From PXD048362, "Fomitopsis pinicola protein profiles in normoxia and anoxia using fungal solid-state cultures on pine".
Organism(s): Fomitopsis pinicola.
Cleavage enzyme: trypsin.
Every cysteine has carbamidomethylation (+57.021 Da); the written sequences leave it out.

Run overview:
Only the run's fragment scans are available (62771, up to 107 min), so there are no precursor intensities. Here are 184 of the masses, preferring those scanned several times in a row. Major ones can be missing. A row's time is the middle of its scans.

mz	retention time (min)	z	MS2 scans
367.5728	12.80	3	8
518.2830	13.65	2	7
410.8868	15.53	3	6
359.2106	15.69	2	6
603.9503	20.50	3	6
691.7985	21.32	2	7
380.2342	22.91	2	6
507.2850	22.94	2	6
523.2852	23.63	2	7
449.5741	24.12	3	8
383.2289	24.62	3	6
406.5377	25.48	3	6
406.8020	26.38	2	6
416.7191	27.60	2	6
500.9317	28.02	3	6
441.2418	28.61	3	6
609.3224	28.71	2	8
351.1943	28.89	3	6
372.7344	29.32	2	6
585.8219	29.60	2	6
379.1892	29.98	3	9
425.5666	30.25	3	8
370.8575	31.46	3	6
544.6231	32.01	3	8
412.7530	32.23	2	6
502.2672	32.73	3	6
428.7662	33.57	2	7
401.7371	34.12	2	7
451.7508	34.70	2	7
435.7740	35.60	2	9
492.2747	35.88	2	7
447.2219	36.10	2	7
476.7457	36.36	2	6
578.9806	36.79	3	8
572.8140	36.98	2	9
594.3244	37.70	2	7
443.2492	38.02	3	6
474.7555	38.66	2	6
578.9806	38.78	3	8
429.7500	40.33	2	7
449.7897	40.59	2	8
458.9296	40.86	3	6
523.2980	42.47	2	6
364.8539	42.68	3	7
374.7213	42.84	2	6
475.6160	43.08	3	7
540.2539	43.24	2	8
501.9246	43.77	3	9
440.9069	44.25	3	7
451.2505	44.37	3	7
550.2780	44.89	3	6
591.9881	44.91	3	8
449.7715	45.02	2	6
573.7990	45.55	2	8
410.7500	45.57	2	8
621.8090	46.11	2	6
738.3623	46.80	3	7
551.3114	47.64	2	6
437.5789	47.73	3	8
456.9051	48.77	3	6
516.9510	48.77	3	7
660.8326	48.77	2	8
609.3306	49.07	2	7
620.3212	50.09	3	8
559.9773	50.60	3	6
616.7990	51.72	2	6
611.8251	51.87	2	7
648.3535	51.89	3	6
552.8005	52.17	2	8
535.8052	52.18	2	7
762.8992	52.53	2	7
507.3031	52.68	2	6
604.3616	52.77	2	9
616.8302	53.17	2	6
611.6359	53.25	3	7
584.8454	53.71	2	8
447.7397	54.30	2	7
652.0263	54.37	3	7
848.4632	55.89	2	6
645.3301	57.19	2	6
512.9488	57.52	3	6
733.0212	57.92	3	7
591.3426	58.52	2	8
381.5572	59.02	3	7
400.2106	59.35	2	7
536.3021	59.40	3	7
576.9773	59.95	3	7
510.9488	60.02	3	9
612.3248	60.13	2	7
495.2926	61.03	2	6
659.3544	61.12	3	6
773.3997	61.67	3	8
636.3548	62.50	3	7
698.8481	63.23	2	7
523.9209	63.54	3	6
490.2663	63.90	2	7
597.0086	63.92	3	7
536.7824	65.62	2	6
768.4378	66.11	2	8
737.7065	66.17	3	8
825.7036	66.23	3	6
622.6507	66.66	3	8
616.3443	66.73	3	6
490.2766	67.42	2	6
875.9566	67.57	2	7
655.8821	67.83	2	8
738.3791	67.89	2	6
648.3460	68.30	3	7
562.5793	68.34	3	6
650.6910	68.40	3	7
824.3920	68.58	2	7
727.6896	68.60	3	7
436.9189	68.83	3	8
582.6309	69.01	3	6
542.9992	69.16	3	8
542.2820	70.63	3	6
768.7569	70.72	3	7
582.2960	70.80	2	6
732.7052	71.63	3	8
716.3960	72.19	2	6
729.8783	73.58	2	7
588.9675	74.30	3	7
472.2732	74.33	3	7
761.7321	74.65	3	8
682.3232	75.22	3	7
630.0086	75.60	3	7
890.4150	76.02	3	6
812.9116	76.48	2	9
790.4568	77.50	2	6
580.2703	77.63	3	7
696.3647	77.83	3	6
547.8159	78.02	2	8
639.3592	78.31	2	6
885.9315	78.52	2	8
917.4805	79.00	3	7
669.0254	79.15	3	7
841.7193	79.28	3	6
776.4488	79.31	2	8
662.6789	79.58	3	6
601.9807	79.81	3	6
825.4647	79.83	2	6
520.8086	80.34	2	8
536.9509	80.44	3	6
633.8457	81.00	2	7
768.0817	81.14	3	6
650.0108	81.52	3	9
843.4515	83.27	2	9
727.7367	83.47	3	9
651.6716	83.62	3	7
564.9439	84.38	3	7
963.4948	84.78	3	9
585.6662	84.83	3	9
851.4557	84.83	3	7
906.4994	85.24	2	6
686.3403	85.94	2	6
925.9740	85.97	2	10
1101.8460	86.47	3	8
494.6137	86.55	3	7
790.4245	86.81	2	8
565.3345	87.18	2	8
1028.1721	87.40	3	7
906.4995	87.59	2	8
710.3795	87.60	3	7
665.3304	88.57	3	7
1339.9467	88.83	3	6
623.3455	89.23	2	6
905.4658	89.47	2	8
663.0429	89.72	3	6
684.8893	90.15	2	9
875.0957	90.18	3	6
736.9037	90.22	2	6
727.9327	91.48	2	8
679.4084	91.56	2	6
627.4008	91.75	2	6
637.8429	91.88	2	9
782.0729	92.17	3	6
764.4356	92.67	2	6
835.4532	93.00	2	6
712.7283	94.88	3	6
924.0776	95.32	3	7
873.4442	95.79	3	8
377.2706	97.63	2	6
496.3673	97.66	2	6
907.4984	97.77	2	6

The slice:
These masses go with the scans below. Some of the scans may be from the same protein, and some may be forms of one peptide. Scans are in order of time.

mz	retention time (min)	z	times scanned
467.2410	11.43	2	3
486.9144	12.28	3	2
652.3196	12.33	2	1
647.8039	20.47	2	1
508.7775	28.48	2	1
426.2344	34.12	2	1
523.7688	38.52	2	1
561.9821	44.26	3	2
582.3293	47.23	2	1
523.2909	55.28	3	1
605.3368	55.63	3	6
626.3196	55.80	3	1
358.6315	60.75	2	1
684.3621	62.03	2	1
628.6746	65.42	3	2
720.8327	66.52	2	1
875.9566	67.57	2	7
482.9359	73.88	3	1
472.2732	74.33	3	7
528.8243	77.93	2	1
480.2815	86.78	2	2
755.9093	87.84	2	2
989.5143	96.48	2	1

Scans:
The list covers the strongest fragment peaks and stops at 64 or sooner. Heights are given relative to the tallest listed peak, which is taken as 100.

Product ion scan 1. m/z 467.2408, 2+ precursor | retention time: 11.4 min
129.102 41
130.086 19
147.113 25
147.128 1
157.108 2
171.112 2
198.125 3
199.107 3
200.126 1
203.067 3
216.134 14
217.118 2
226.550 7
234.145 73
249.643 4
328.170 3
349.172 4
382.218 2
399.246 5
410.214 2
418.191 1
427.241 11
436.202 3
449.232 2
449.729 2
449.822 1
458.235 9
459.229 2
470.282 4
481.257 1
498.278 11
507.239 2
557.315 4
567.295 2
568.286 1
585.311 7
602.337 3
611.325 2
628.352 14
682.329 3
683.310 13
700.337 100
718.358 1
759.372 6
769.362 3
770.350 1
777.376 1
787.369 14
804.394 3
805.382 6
Best candidate: RGNVASDSK (prob. 99%)
From: Elongation factor 1-alpha (FOMPIDRAFT_1021956, S8EGQ5, Fomitopsis schrenkii)
Peak annotations: y1-H2O 129.102, y1-NH3 130.086, y1 147.113, int(VA) 171.112, int(SD) 203.067, y2-H2O 216.134, y2-NH3 217.118, y2 234.145, b5^2 249.643, b3 328.170, y3 349.172, a4 399.246, b4-NH3 410.214, y4-H2O 418.191, b4 427.241, y4 436.202, precursor-H2O^2 458.235, a5 470.282, b5-NH3 481.257, b5 498.278, y5 507.239, a6 557.315, b6-H2O 567.295, b6-NH3 568.286, b6 585.311, b7-H2O 682.329, b7-NH3 683.310, b7 700.337, a8 759.372, b8-H2O 769.362, b8-NH3 770.350, y8 777.376, b8 787.369

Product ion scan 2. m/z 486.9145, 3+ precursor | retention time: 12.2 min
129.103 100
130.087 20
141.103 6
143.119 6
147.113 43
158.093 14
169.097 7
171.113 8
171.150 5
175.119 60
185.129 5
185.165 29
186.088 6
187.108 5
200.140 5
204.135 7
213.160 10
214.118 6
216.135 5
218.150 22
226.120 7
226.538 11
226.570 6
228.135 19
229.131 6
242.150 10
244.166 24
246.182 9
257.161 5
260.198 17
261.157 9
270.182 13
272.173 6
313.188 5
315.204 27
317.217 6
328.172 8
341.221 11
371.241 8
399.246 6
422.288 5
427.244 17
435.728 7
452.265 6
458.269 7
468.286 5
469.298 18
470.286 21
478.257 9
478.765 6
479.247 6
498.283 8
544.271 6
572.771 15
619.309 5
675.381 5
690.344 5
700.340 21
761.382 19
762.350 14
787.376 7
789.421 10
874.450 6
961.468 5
Against scan 1, this peptide measures about 525.25 Da heavier. The peaks in common include scan 1's b3, b4, b5, b7, b8 and y1. Shifted by that mass: that scan's y4 to 961.468 (y9 here).
Best candidate: RGNVASDSKNDPAK (prob. 99%)
From: Elongation factor 1-alpha (FOMPIDRAFT_1021956, S8EGQ5, Fomitopsis schrenkii)
Peak annotations: y1-H2O 129.103, y1-NH3 130.087, y1 147.113, y2-H2O 200.140, y2 218.150, y3 315.204, b3 328.172, a4 399.246, b4 427.244, a5 470.286, b5 498.283, y5 544.271, b11^2 572.771, b7 700.340, b8 787.376, y9 961.468

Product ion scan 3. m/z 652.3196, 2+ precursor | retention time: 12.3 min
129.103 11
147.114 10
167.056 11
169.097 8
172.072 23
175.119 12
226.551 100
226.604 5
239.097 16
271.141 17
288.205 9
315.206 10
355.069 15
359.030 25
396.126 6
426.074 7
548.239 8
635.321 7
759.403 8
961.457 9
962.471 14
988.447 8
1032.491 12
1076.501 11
Best candidate: GNVASDSKNDPAK isolated at M+1 (prob. 99%)
From: Elongation factor 1-alpha (FOMPIDRAFT_1021956, S8EGQ5, Fomitopsis schrenkii)
Peak annotations: y1-H2O 129.103, y1 147.114, b2 172.072, b3 271.141, y3 315.206, y7 759.403, y9 961.457, b10 988.447, y10 1032.491

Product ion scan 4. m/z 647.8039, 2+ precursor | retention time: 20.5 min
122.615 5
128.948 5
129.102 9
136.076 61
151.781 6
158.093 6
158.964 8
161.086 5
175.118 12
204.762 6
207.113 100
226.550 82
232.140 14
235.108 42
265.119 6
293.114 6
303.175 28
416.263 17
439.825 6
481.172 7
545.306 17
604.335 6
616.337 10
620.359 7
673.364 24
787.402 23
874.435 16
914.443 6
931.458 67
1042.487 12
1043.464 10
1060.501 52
Best candidate: AYEGSNGAEIAGR (prob. 99%)
From: RRM domain-containing protein (FOMPIDRAFT_1050281, S8E3L7, Fomitopsis schrenkii)
Peak annotations: imm. Y 136.076, y1-NH3 158.093, y1 175.118, a2 207.113, y2 232.140, b2 235.108, int(YE-CO) 265.119, int(YE) 293.114, y3 303.175, y4 416.263, y5 545.306, y6 616.337, y7 673.364, y8 787.402, y9 874.435, y10-NH3 914.443, y10 931.458, y11-H2O 1042.487, y11-NH3 1043.464, y11 1060.501

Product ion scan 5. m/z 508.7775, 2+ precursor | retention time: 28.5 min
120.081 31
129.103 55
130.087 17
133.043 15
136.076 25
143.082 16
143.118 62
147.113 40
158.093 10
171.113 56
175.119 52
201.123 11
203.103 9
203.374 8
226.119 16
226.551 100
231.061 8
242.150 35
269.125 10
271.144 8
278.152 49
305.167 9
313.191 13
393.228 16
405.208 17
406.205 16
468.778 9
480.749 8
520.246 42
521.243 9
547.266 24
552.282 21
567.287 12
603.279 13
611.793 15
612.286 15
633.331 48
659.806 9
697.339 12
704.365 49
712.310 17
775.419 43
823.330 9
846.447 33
Best candidate: GLAAALNSSGR (prob. 99%)
From: L-2-hydroxyglutarate dehydrogenase, mitochondrial (FOMPIDRAFT_128789, S8FN86, Fomitopsis schrenkii)
Peak annotations: int(AA) 143.082, a2 143.118, y1-NH3 158.093, b2 171.113, y1 175.119, b3 242.150, b4 313.191, y4 406.205, y5 520.246, y6 633.331, y7 704.365, y8 775.419, y9 846.447

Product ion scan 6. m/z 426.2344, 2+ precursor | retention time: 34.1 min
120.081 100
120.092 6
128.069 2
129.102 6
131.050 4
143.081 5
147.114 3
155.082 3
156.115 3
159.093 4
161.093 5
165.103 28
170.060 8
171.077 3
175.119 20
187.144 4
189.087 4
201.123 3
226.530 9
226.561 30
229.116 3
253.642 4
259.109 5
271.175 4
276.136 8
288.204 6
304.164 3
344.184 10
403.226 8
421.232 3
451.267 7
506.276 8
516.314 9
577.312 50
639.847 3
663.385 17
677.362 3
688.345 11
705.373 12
Best candidate: STFLVER (prob. 85%); alternatively other (prob. 15%)
From: L-2-hydroxyglutarate dehydrogenase, mitochondrial (FOMPIDRAFT_128789, S8FN86, Fomitopsis schrenkii)
Peak annotations: imm. F 120.081, a2 161.093, b2-H2O 171.077, y1 175.119, b2 189.087, int(VE-CO) 201.123, int(VE) 229.116, y2 304.164, y3 403.226, y4 516.314, y5 663.385, b6 677.362

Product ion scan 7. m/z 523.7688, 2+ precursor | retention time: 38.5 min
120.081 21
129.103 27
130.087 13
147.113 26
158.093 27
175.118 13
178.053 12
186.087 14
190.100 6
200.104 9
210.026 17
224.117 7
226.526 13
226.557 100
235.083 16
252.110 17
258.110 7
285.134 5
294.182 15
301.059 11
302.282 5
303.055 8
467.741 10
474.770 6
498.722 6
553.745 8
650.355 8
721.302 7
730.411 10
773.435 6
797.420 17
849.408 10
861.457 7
Best candidate: NAMNLENLK (prob. 75%); alternatively other (prob. 25%)
From: K Homology domain-containing protein (FOMPIDRAFT_148739, S8EG84, Fomitopsis schrenkii), if the peptide is right
Peak annotations: y1-H2O 129.103, y1-NH3 130.087, y1 147.113, a2 158.093, b2 186.087, y6 730.411, y7 861.457

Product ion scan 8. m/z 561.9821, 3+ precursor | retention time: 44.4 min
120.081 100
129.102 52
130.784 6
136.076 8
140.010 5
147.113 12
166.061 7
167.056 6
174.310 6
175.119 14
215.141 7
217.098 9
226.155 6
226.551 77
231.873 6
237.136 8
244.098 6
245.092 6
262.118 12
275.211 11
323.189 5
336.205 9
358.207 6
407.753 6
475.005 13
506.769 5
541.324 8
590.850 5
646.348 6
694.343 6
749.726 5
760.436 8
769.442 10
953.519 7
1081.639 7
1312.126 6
Best candidate: FNEIVKETSTFIKK (prob. 90%)
From: Elongation factor 1-alpha (FOMPIDRAFT_1021956, S8EGQ5, Fomitopsis schrenkii)
Peak annotations: imm. F 120.081, y1-H2O 129.102, y1 147.113, b2-NH3 245.092, b2 262.118, y2 275.211, y9^2 541.324, y10^2 590.850, y13-NH3^2 760.436, y8 953.519, y9 1081.639

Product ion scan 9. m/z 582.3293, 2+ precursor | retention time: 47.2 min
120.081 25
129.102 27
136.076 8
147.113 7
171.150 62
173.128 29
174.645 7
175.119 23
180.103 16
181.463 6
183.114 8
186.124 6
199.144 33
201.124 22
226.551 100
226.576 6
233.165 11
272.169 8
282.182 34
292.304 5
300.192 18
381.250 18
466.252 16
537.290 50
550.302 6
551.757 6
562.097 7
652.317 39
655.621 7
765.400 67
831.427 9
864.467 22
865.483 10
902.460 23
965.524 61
Best candidate: VVTVIDAPGHR (prob. 99%)
From: Elongation factor 1-alpha (FOMPIDRAFT_1021956, S8EGQ5, Fomitopsis schrenkii)
Peak annotations: a2 171.150, int(VT-CO) 173.128, y1 175.119, int(VT-H2O) 183.114, b2 199.144, int(VT) 201.124, b3-H2O 282.182, b3 300.192, b4-H2O 381.250, y4 466.252, y5 537.290, y6 652.317, y7 765.400, y8 864.467, y9 965.524

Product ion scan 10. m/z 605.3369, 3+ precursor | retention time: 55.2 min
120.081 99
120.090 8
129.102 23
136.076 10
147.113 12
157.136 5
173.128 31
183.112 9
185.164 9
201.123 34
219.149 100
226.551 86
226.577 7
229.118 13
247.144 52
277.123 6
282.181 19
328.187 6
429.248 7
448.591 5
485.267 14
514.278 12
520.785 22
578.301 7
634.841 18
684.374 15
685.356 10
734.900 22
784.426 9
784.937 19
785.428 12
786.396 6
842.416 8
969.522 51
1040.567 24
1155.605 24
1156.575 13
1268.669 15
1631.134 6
Best candidate: FVVTVIDAPGHRDFIK (prob. 99%)
From: Elongation factor 1-alpha (FOMPIDRAFT_1021956, S8EGQ5, Fomitopsis schrenkii)
Peak annotations: imm. F 120.081, y1-H2O 129.102, y1 147.113, int(VT-CO) 173.128, int(VT-H2O) 183.112, int(VT) 201.123, a2 219.149, int(ID) 229.118, b2 247.144, int(VID) 328.187, b4-H2O 429.248, y8^2 485.267, y9^2 520.785, y10^2 578.301, y11^2 634.841, y12^2 684.374, y13^2 734.900, y14^2 784.426, y8 969.522, y9 1040.567, y10 1155.605, y11 1268.669

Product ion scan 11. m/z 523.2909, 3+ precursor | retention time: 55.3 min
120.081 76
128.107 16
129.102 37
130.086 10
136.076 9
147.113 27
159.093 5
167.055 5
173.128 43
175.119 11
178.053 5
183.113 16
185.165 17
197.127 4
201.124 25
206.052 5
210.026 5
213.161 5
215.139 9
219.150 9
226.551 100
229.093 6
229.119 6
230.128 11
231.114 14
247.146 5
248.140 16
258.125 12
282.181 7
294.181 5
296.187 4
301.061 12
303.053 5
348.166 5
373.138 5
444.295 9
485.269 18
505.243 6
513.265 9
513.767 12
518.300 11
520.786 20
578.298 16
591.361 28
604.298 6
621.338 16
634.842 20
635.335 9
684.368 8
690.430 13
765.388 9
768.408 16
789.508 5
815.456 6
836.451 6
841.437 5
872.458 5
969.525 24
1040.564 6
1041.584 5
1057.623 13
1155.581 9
Against scan 10, this peptide measures about 246.14 Da lighter. Recurring here: that scan's y8, y8^2, y9, y9^2, y10, y10^2, y11^2 and y12^2.
Best candidate: VTVIDAPGHRDFIK (prob. 99%)
From: Elongation factor 1-alpha (FOMPIDRAFT_1021956, S8EGQ5, Fomitopsis schrenkii)
Peak annotations: imm. F 120.081, y1-H2O 129.102, y1-NH3 130.086, y1 147.113, a2 173.128, b2-H2O 183.113, b2 201.124, b3-H2O 282.181, y8^2 485.269, y9^2 520.786, y10^2 578.298, y11^2 634.842, y12^2 684.368, y6 815.456, y8 969.525, y9 1040.564, y10 1155.581

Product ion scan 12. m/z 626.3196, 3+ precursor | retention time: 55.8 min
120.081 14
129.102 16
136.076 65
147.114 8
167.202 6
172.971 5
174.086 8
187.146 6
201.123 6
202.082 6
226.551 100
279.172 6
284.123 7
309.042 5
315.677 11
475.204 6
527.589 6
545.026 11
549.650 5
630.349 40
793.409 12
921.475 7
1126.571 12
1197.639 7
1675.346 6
Best candidate: NSEVIHAGLYYPADSLK (prob. 90%)
From: L-2-hydroxyglutarate dehydrogenase, mitochondrial (FOMPIDRAFT_128789, S8FN86, Fomitopsis schrenkii)
Peak annotations: y1-H2O 129.102, imm. Y 136.076, y1 147.114, a2 174.086, int(SL) 201.123, b2 202.082, int(PAD) 284.123, y6^2 315.677, y6 630.349, y7 793.409, b9 921.475, y10 1126.571, y11 1197.639

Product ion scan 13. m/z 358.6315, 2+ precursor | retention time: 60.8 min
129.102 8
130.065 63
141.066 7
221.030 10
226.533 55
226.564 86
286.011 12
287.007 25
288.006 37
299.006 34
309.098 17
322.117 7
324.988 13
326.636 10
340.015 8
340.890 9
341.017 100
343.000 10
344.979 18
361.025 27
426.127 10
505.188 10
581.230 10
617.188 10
Best candidate: no confident match

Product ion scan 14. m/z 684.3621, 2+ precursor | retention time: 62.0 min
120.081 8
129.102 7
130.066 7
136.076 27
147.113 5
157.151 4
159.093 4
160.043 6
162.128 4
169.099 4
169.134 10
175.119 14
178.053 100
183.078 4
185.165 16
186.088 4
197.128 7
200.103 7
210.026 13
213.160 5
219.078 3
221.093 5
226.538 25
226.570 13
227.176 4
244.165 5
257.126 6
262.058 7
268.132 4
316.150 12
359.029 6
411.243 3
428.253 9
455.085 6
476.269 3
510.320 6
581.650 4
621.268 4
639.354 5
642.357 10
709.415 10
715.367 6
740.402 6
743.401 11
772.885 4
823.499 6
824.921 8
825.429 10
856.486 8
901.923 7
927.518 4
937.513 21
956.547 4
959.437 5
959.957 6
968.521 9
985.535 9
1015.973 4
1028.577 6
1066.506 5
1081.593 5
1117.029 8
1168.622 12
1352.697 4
Best candidate: AQSLDLTYSLTR (prob. 99%)
From: K Homology domain-containing protein (FOMPIDRAFT_148739, S8EG84, Fomitopsis schrenkii)
Peak annotations: imm. Y 136.076, y1 175.119, b2-NH3 183.078, b2 200.103, y5 639.354, y6 740.402, y8 968.521, y9 1081.593, y10 1168.622

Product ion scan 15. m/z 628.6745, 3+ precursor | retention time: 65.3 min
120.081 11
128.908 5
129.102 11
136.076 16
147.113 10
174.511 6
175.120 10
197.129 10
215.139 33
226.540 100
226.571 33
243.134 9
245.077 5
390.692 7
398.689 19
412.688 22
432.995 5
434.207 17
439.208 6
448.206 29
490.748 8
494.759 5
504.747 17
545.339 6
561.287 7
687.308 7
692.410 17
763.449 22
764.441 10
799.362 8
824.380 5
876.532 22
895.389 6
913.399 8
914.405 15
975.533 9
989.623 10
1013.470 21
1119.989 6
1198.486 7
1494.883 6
Best candidate: DGQTREHALLAFTLGVR (prob. 99%)
From: Elongation factor 1-alpha (FOMPIDRAFT_1021956, S8EGQ5, Fomitopsis schrenkii)
Peak annotations: imm. F 120.081, y1 175.120, b7^2 412.688, b8^2 448.206, b9^2 504.747, y5 545.339, b10^2 561.287, b6 687.308, y6 692.410, y7 763.449, y8 876.532, y9 989.623

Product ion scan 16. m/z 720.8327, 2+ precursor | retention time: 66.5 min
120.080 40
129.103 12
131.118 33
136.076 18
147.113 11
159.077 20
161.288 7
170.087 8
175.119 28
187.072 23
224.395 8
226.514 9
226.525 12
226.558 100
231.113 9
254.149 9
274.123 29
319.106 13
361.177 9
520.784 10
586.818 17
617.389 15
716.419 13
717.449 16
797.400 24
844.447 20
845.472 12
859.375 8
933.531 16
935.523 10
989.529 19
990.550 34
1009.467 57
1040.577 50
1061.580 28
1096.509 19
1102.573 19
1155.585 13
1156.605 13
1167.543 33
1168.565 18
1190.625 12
Best candidate: ICASPDFAAFADR (prob. 99%)
From: K Homology domain-containing protein (FOMPIDRAFT_148739, S8EG84, Fomitopsis schrenkii)
Peak annotations: imm. F 120.080, y1 175.119, b2 274.123, int(CAS) 319.106, y3 361.177, y7 797.400, y9 1009.467, y10 1096.509, y11 1167.543

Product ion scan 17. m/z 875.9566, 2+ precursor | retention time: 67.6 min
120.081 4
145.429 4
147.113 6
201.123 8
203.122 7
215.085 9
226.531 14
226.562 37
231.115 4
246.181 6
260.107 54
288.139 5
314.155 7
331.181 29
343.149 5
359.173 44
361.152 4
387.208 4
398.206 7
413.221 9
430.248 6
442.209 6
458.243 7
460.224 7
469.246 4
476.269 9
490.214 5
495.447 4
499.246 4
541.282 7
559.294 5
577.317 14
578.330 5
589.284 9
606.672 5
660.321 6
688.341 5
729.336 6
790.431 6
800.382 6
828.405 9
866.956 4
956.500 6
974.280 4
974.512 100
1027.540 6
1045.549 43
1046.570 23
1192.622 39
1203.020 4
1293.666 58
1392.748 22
Best candidate: AGMVVTFAPSNVTTEVK (prob. 99%)
From: Elongation factor 1-alpha (FOMPIDRAFT_1021956, S8EGQ5, Fomitopsis schrenkii)
Peak annotations: imm. F 120.081, y1 147.113, int(VT) 201.123, int(MV-CO) 203.122, int(MV) 231.115, y2 246.181, b3 260.107, int(GMV) 288.139, a4 331.181, b4 359.173, int(GMVV) 387.208, int(PSNV) 398.206, a5 430.248, b5 458.243, y4 476.269, b6-H2O 541.282, b6 559.294, y5 577.317, b7-H2O 688.341, y7 790.431, precursor-H2O^2 866.956, y9-H2O 956.500, y9 974.512, y10-H2O 1027.540, y10 1045.549, y11 1192.622, y12 1293.666, y13 1392.748

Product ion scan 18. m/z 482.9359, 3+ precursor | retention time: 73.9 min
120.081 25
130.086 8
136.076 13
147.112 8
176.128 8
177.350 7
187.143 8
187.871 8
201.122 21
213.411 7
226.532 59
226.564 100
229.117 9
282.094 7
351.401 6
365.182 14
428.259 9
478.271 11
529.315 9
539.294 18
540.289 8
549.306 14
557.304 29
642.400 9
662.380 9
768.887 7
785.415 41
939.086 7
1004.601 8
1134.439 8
Best candidate: ERGITIDIALW[Dioxidation]K (prob. 90%)
From: Elongation factor 1-alpha (FOMPIDRAFT_1021956, S8EGQ5, Fomitopsis schrenkii)
Peak annotations: y1-NH3 130.086, y1 147.112, y2 365.182, int(RGIT) 428.259, y3 478.271, b5-H2O 539.294, y4 549.306, b5 557.304, y5 662.380, b7 785.415

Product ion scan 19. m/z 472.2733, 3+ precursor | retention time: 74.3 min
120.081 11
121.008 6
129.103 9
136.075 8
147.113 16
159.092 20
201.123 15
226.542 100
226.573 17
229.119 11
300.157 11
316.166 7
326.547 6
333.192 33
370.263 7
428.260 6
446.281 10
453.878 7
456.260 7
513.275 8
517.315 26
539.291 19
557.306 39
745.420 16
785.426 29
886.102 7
Relative to scan 18, the neutral mass is about 31.99 Da lighter. Shared peaks include that scan's b5, b7 and y1. Moved by the same mass: that scan's y2 to 333.192, y3 to 446.281, y4 to 517.315.
Best candidate: ERGITIDIALWK (prob. 99%)
From: Elongation factor 1-alpha (FOMPIDRAFT_1021956, S8EGQ5, Fomitopsis schrenkii)
Peak annotations: y1-H2O 129.103, y1 147.113, imm. W 159.092, int(ID-CO) 201.123, int(ID) 229.119, int(DIA) 300.157, y2-NH3 316.166, y2 333.192, a4 428.260, y3 446.281, b4 456.260, y4 517.315, b5-H2O 539.291, b5 557.306, y6 745.420, b7 785.426

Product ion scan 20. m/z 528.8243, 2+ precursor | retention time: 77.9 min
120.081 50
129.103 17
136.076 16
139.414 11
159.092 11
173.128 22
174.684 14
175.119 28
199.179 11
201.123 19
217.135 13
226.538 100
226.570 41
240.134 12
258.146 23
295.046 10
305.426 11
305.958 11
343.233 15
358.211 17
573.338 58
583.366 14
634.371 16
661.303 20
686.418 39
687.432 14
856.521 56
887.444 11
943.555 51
Best candidate: LSGLLGELVR (prob. 99%)
From: Peptidase S59 domain-containing protein (FOMPIDRAFT_1060148, S8FRA6, Fomitopsis schrenkii)
Peak annotations: a2 173.128, y1 175.119, b2 201.123, b3-H2O 240.134, b3 258.146, y5 573.338, y6 686.418, y8 856.521, y9 943.555

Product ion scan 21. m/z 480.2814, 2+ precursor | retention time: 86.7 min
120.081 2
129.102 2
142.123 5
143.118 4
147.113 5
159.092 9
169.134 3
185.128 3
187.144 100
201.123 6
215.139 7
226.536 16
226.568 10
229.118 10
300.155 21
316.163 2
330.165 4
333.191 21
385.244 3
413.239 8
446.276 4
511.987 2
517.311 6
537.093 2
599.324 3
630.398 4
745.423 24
Compared with scan 19, this peptide measures about 455.25 Da lighter. Recurring here: that scan's y1, y2, y3, y4 and y6.
Best candidate: TIDIALWK (prob. 99%)
From: Elongation factor 1-alpha (FOMPIDRAFT_1021956, S8EGQ5, Fomitopsis schrenkii)
Peak annotations: y1-H2O 129.102, y1 147.113, imm. W 159.092, int(IA) 185.128, a2 187.144, int(ID-CO) 201.123, b2 215.139, int(ID) 229.118, int(DIA) 300.155, y2-NH3 316.163, b3 330.165, y2 333.191, int(IDIA) 413.239, y3 446.276, y4 517.311, y5 630.398, y6 745.423

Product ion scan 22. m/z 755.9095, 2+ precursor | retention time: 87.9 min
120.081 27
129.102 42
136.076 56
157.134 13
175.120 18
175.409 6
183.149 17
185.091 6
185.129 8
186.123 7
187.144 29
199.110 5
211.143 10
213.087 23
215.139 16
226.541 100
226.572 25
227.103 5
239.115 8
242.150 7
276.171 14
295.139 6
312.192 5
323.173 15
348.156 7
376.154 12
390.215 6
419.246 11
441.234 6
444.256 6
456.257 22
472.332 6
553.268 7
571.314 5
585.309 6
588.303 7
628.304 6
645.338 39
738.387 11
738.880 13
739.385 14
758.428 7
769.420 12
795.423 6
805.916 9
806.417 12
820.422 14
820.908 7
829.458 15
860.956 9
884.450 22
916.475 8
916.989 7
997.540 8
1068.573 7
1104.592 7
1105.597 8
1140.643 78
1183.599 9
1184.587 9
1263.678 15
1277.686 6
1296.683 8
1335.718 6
Best candidate: TLLDAIDAIEPPSR (prob. 99%)
From: Elongation factor 1-alpha (FOMPIDRAFT_1021956, S8EGQ5, Fomitopsis schrenkii)
Peak annotations: y1 175.120, a2 187.144, b2 215.139, y4 456.257, y5 585.309, y7 769.420, b8-H2O 795.423, y8 884.450, y9 997.540, y10 1068.573, y11 1183.599, y12 1296.683

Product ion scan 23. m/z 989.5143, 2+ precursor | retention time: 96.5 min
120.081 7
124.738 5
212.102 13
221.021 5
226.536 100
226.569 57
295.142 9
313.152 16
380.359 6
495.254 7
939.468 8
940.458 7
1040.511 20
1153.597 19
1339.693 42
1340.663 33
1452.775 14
Best candidate: VNPNTIWITGEFFGVQR (prob. 90%)
From: K Homology domain-containing protein (FOMPIDRAFT_148739, S8EG84, Fomitopsis schrenkii)
Peak annotations: imm. F 120.081, int(PNT-H2O) 295.142, int(PNT) 313.152, y8 939.468, y9 1040.511, y10 1153.597, y11 1339.693, y12 1452.775

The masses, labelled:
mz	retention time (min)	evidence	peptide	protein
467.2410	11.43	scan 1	RGNVASDSK	Elongation factor 1-alpha (S8EGQ5)
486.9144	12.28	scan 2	RGNVASDSKNDPAK	Elongation factor 1-alpha (S8EGQ5)
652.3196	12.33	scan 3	GNVASDSKNDPAK isolated at M+1	Elongation factor 1-alpha (S8EGQ5)
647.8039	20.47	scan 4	AYEGSNGAEIAGR	RRM domain-containing protein (S8E3L7)
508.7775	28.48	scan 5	GLAAALNSSGR	L-2-hydroxyglutarate dehydrogenase, mitochondrial (S8FN86)
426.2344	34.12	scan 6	STFLVER	L-2-hydroxyglutarate dehydrogenase, mitochondrial (S8FN86)
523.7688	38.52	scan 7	NAMNLENLK (uncertain)	K Homology domain-containing protein (S8EG84), if the peptide is right
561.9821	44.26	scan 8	FNEIVKETSTFIKK	Elongation factor 1-alpha (S8EGQ5)
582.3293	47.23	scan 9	VVTVIDAPGHR	Elongation factor 1-alpha (S8EGQ5)
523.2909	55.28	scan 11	VTVIDAPGHRDFIK	Elongation factor 1-alpha (S8EGQ5)
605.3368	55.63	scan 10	FVVTVIDAPGHRDFIK	Elongation factor 1-alpha (S8EGQ5)
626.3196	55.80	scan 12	NSEVIHAGLYYPADSLK	L-2-hydroxyglutarate dehydrogenase, mitochondrial (S8FN86)
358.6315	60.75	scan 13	unknown	-
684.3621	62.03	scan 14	AQSLDLTYSLTR	K Homology domain-containing protein (S8EG84)
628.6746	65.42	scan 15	DGQTREHALLAFTLGVR	Elongation factor 1-alpha (S8EGQ5)
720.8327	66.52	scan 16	ICASPDFAAFADR	K Homology domain-containing protein (S8EG84)
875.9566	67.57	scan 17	AGMVVTFAPSNVTTEVK	Elongation factor 1-alpha (S8EGQ5)
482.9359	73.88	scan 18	ERGITIDIALW[Dioxidation]K	Elongation factor 1-alpha (S8EGQ5)
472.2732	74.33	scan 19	ERGITIDIALWK	Elongation factor 1-alpha (S8EGQ5)
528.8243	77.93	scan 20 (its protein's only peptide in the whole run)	LSGLLGELVR	Peptidase S59 domain-containing protein (S8FRA6) (rests on one peptide)
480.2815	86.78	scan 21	TIDIALWK	Elongation factor 1-alpha (S8EGQ5)
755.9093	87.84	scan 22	TLLDAIDAIEPPSR	Elongation factor 1-alpha (S8EGQ5)
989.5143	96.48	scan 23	VNPNTIWITGEFFGVQR	K Homology domain-containing protein (S8EG84)

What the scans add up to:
- Scans 1, 2, 3, 8, 9, 10, 11, 15, 17, 18, 19, 21 and 22: 12 peptides of Elongation factor 1-alpha (FOMPIDRAFT_1021956, S8EGQ5, Fomitopsis schrenkii). These scans cover residues 68-79, 85-100, 130-146, 165-178, 225-238, 272-288 and 320-333 of its 460 residues.
- Scans 5, 6 and 12: 3 peptides of L-2-hydroxyglutarate dehydrogenase, mitochondrial (FOMPIDRAFT_128789, S8FN86, Fomitopsis schrenkii). These scans cover residues 5-15, 51-57 and 69-85 of its 462 residues.
- Scans 14, 16 and 23: 3 peptides of K Homology domain-containing protein (FOMPIDRAFT_148739, S8EG84, Fomitopsis schrenkii). These scans cover residues 282-298, 695-707 and 915-926 of its 1009 residues. Scan 7 may belong here too.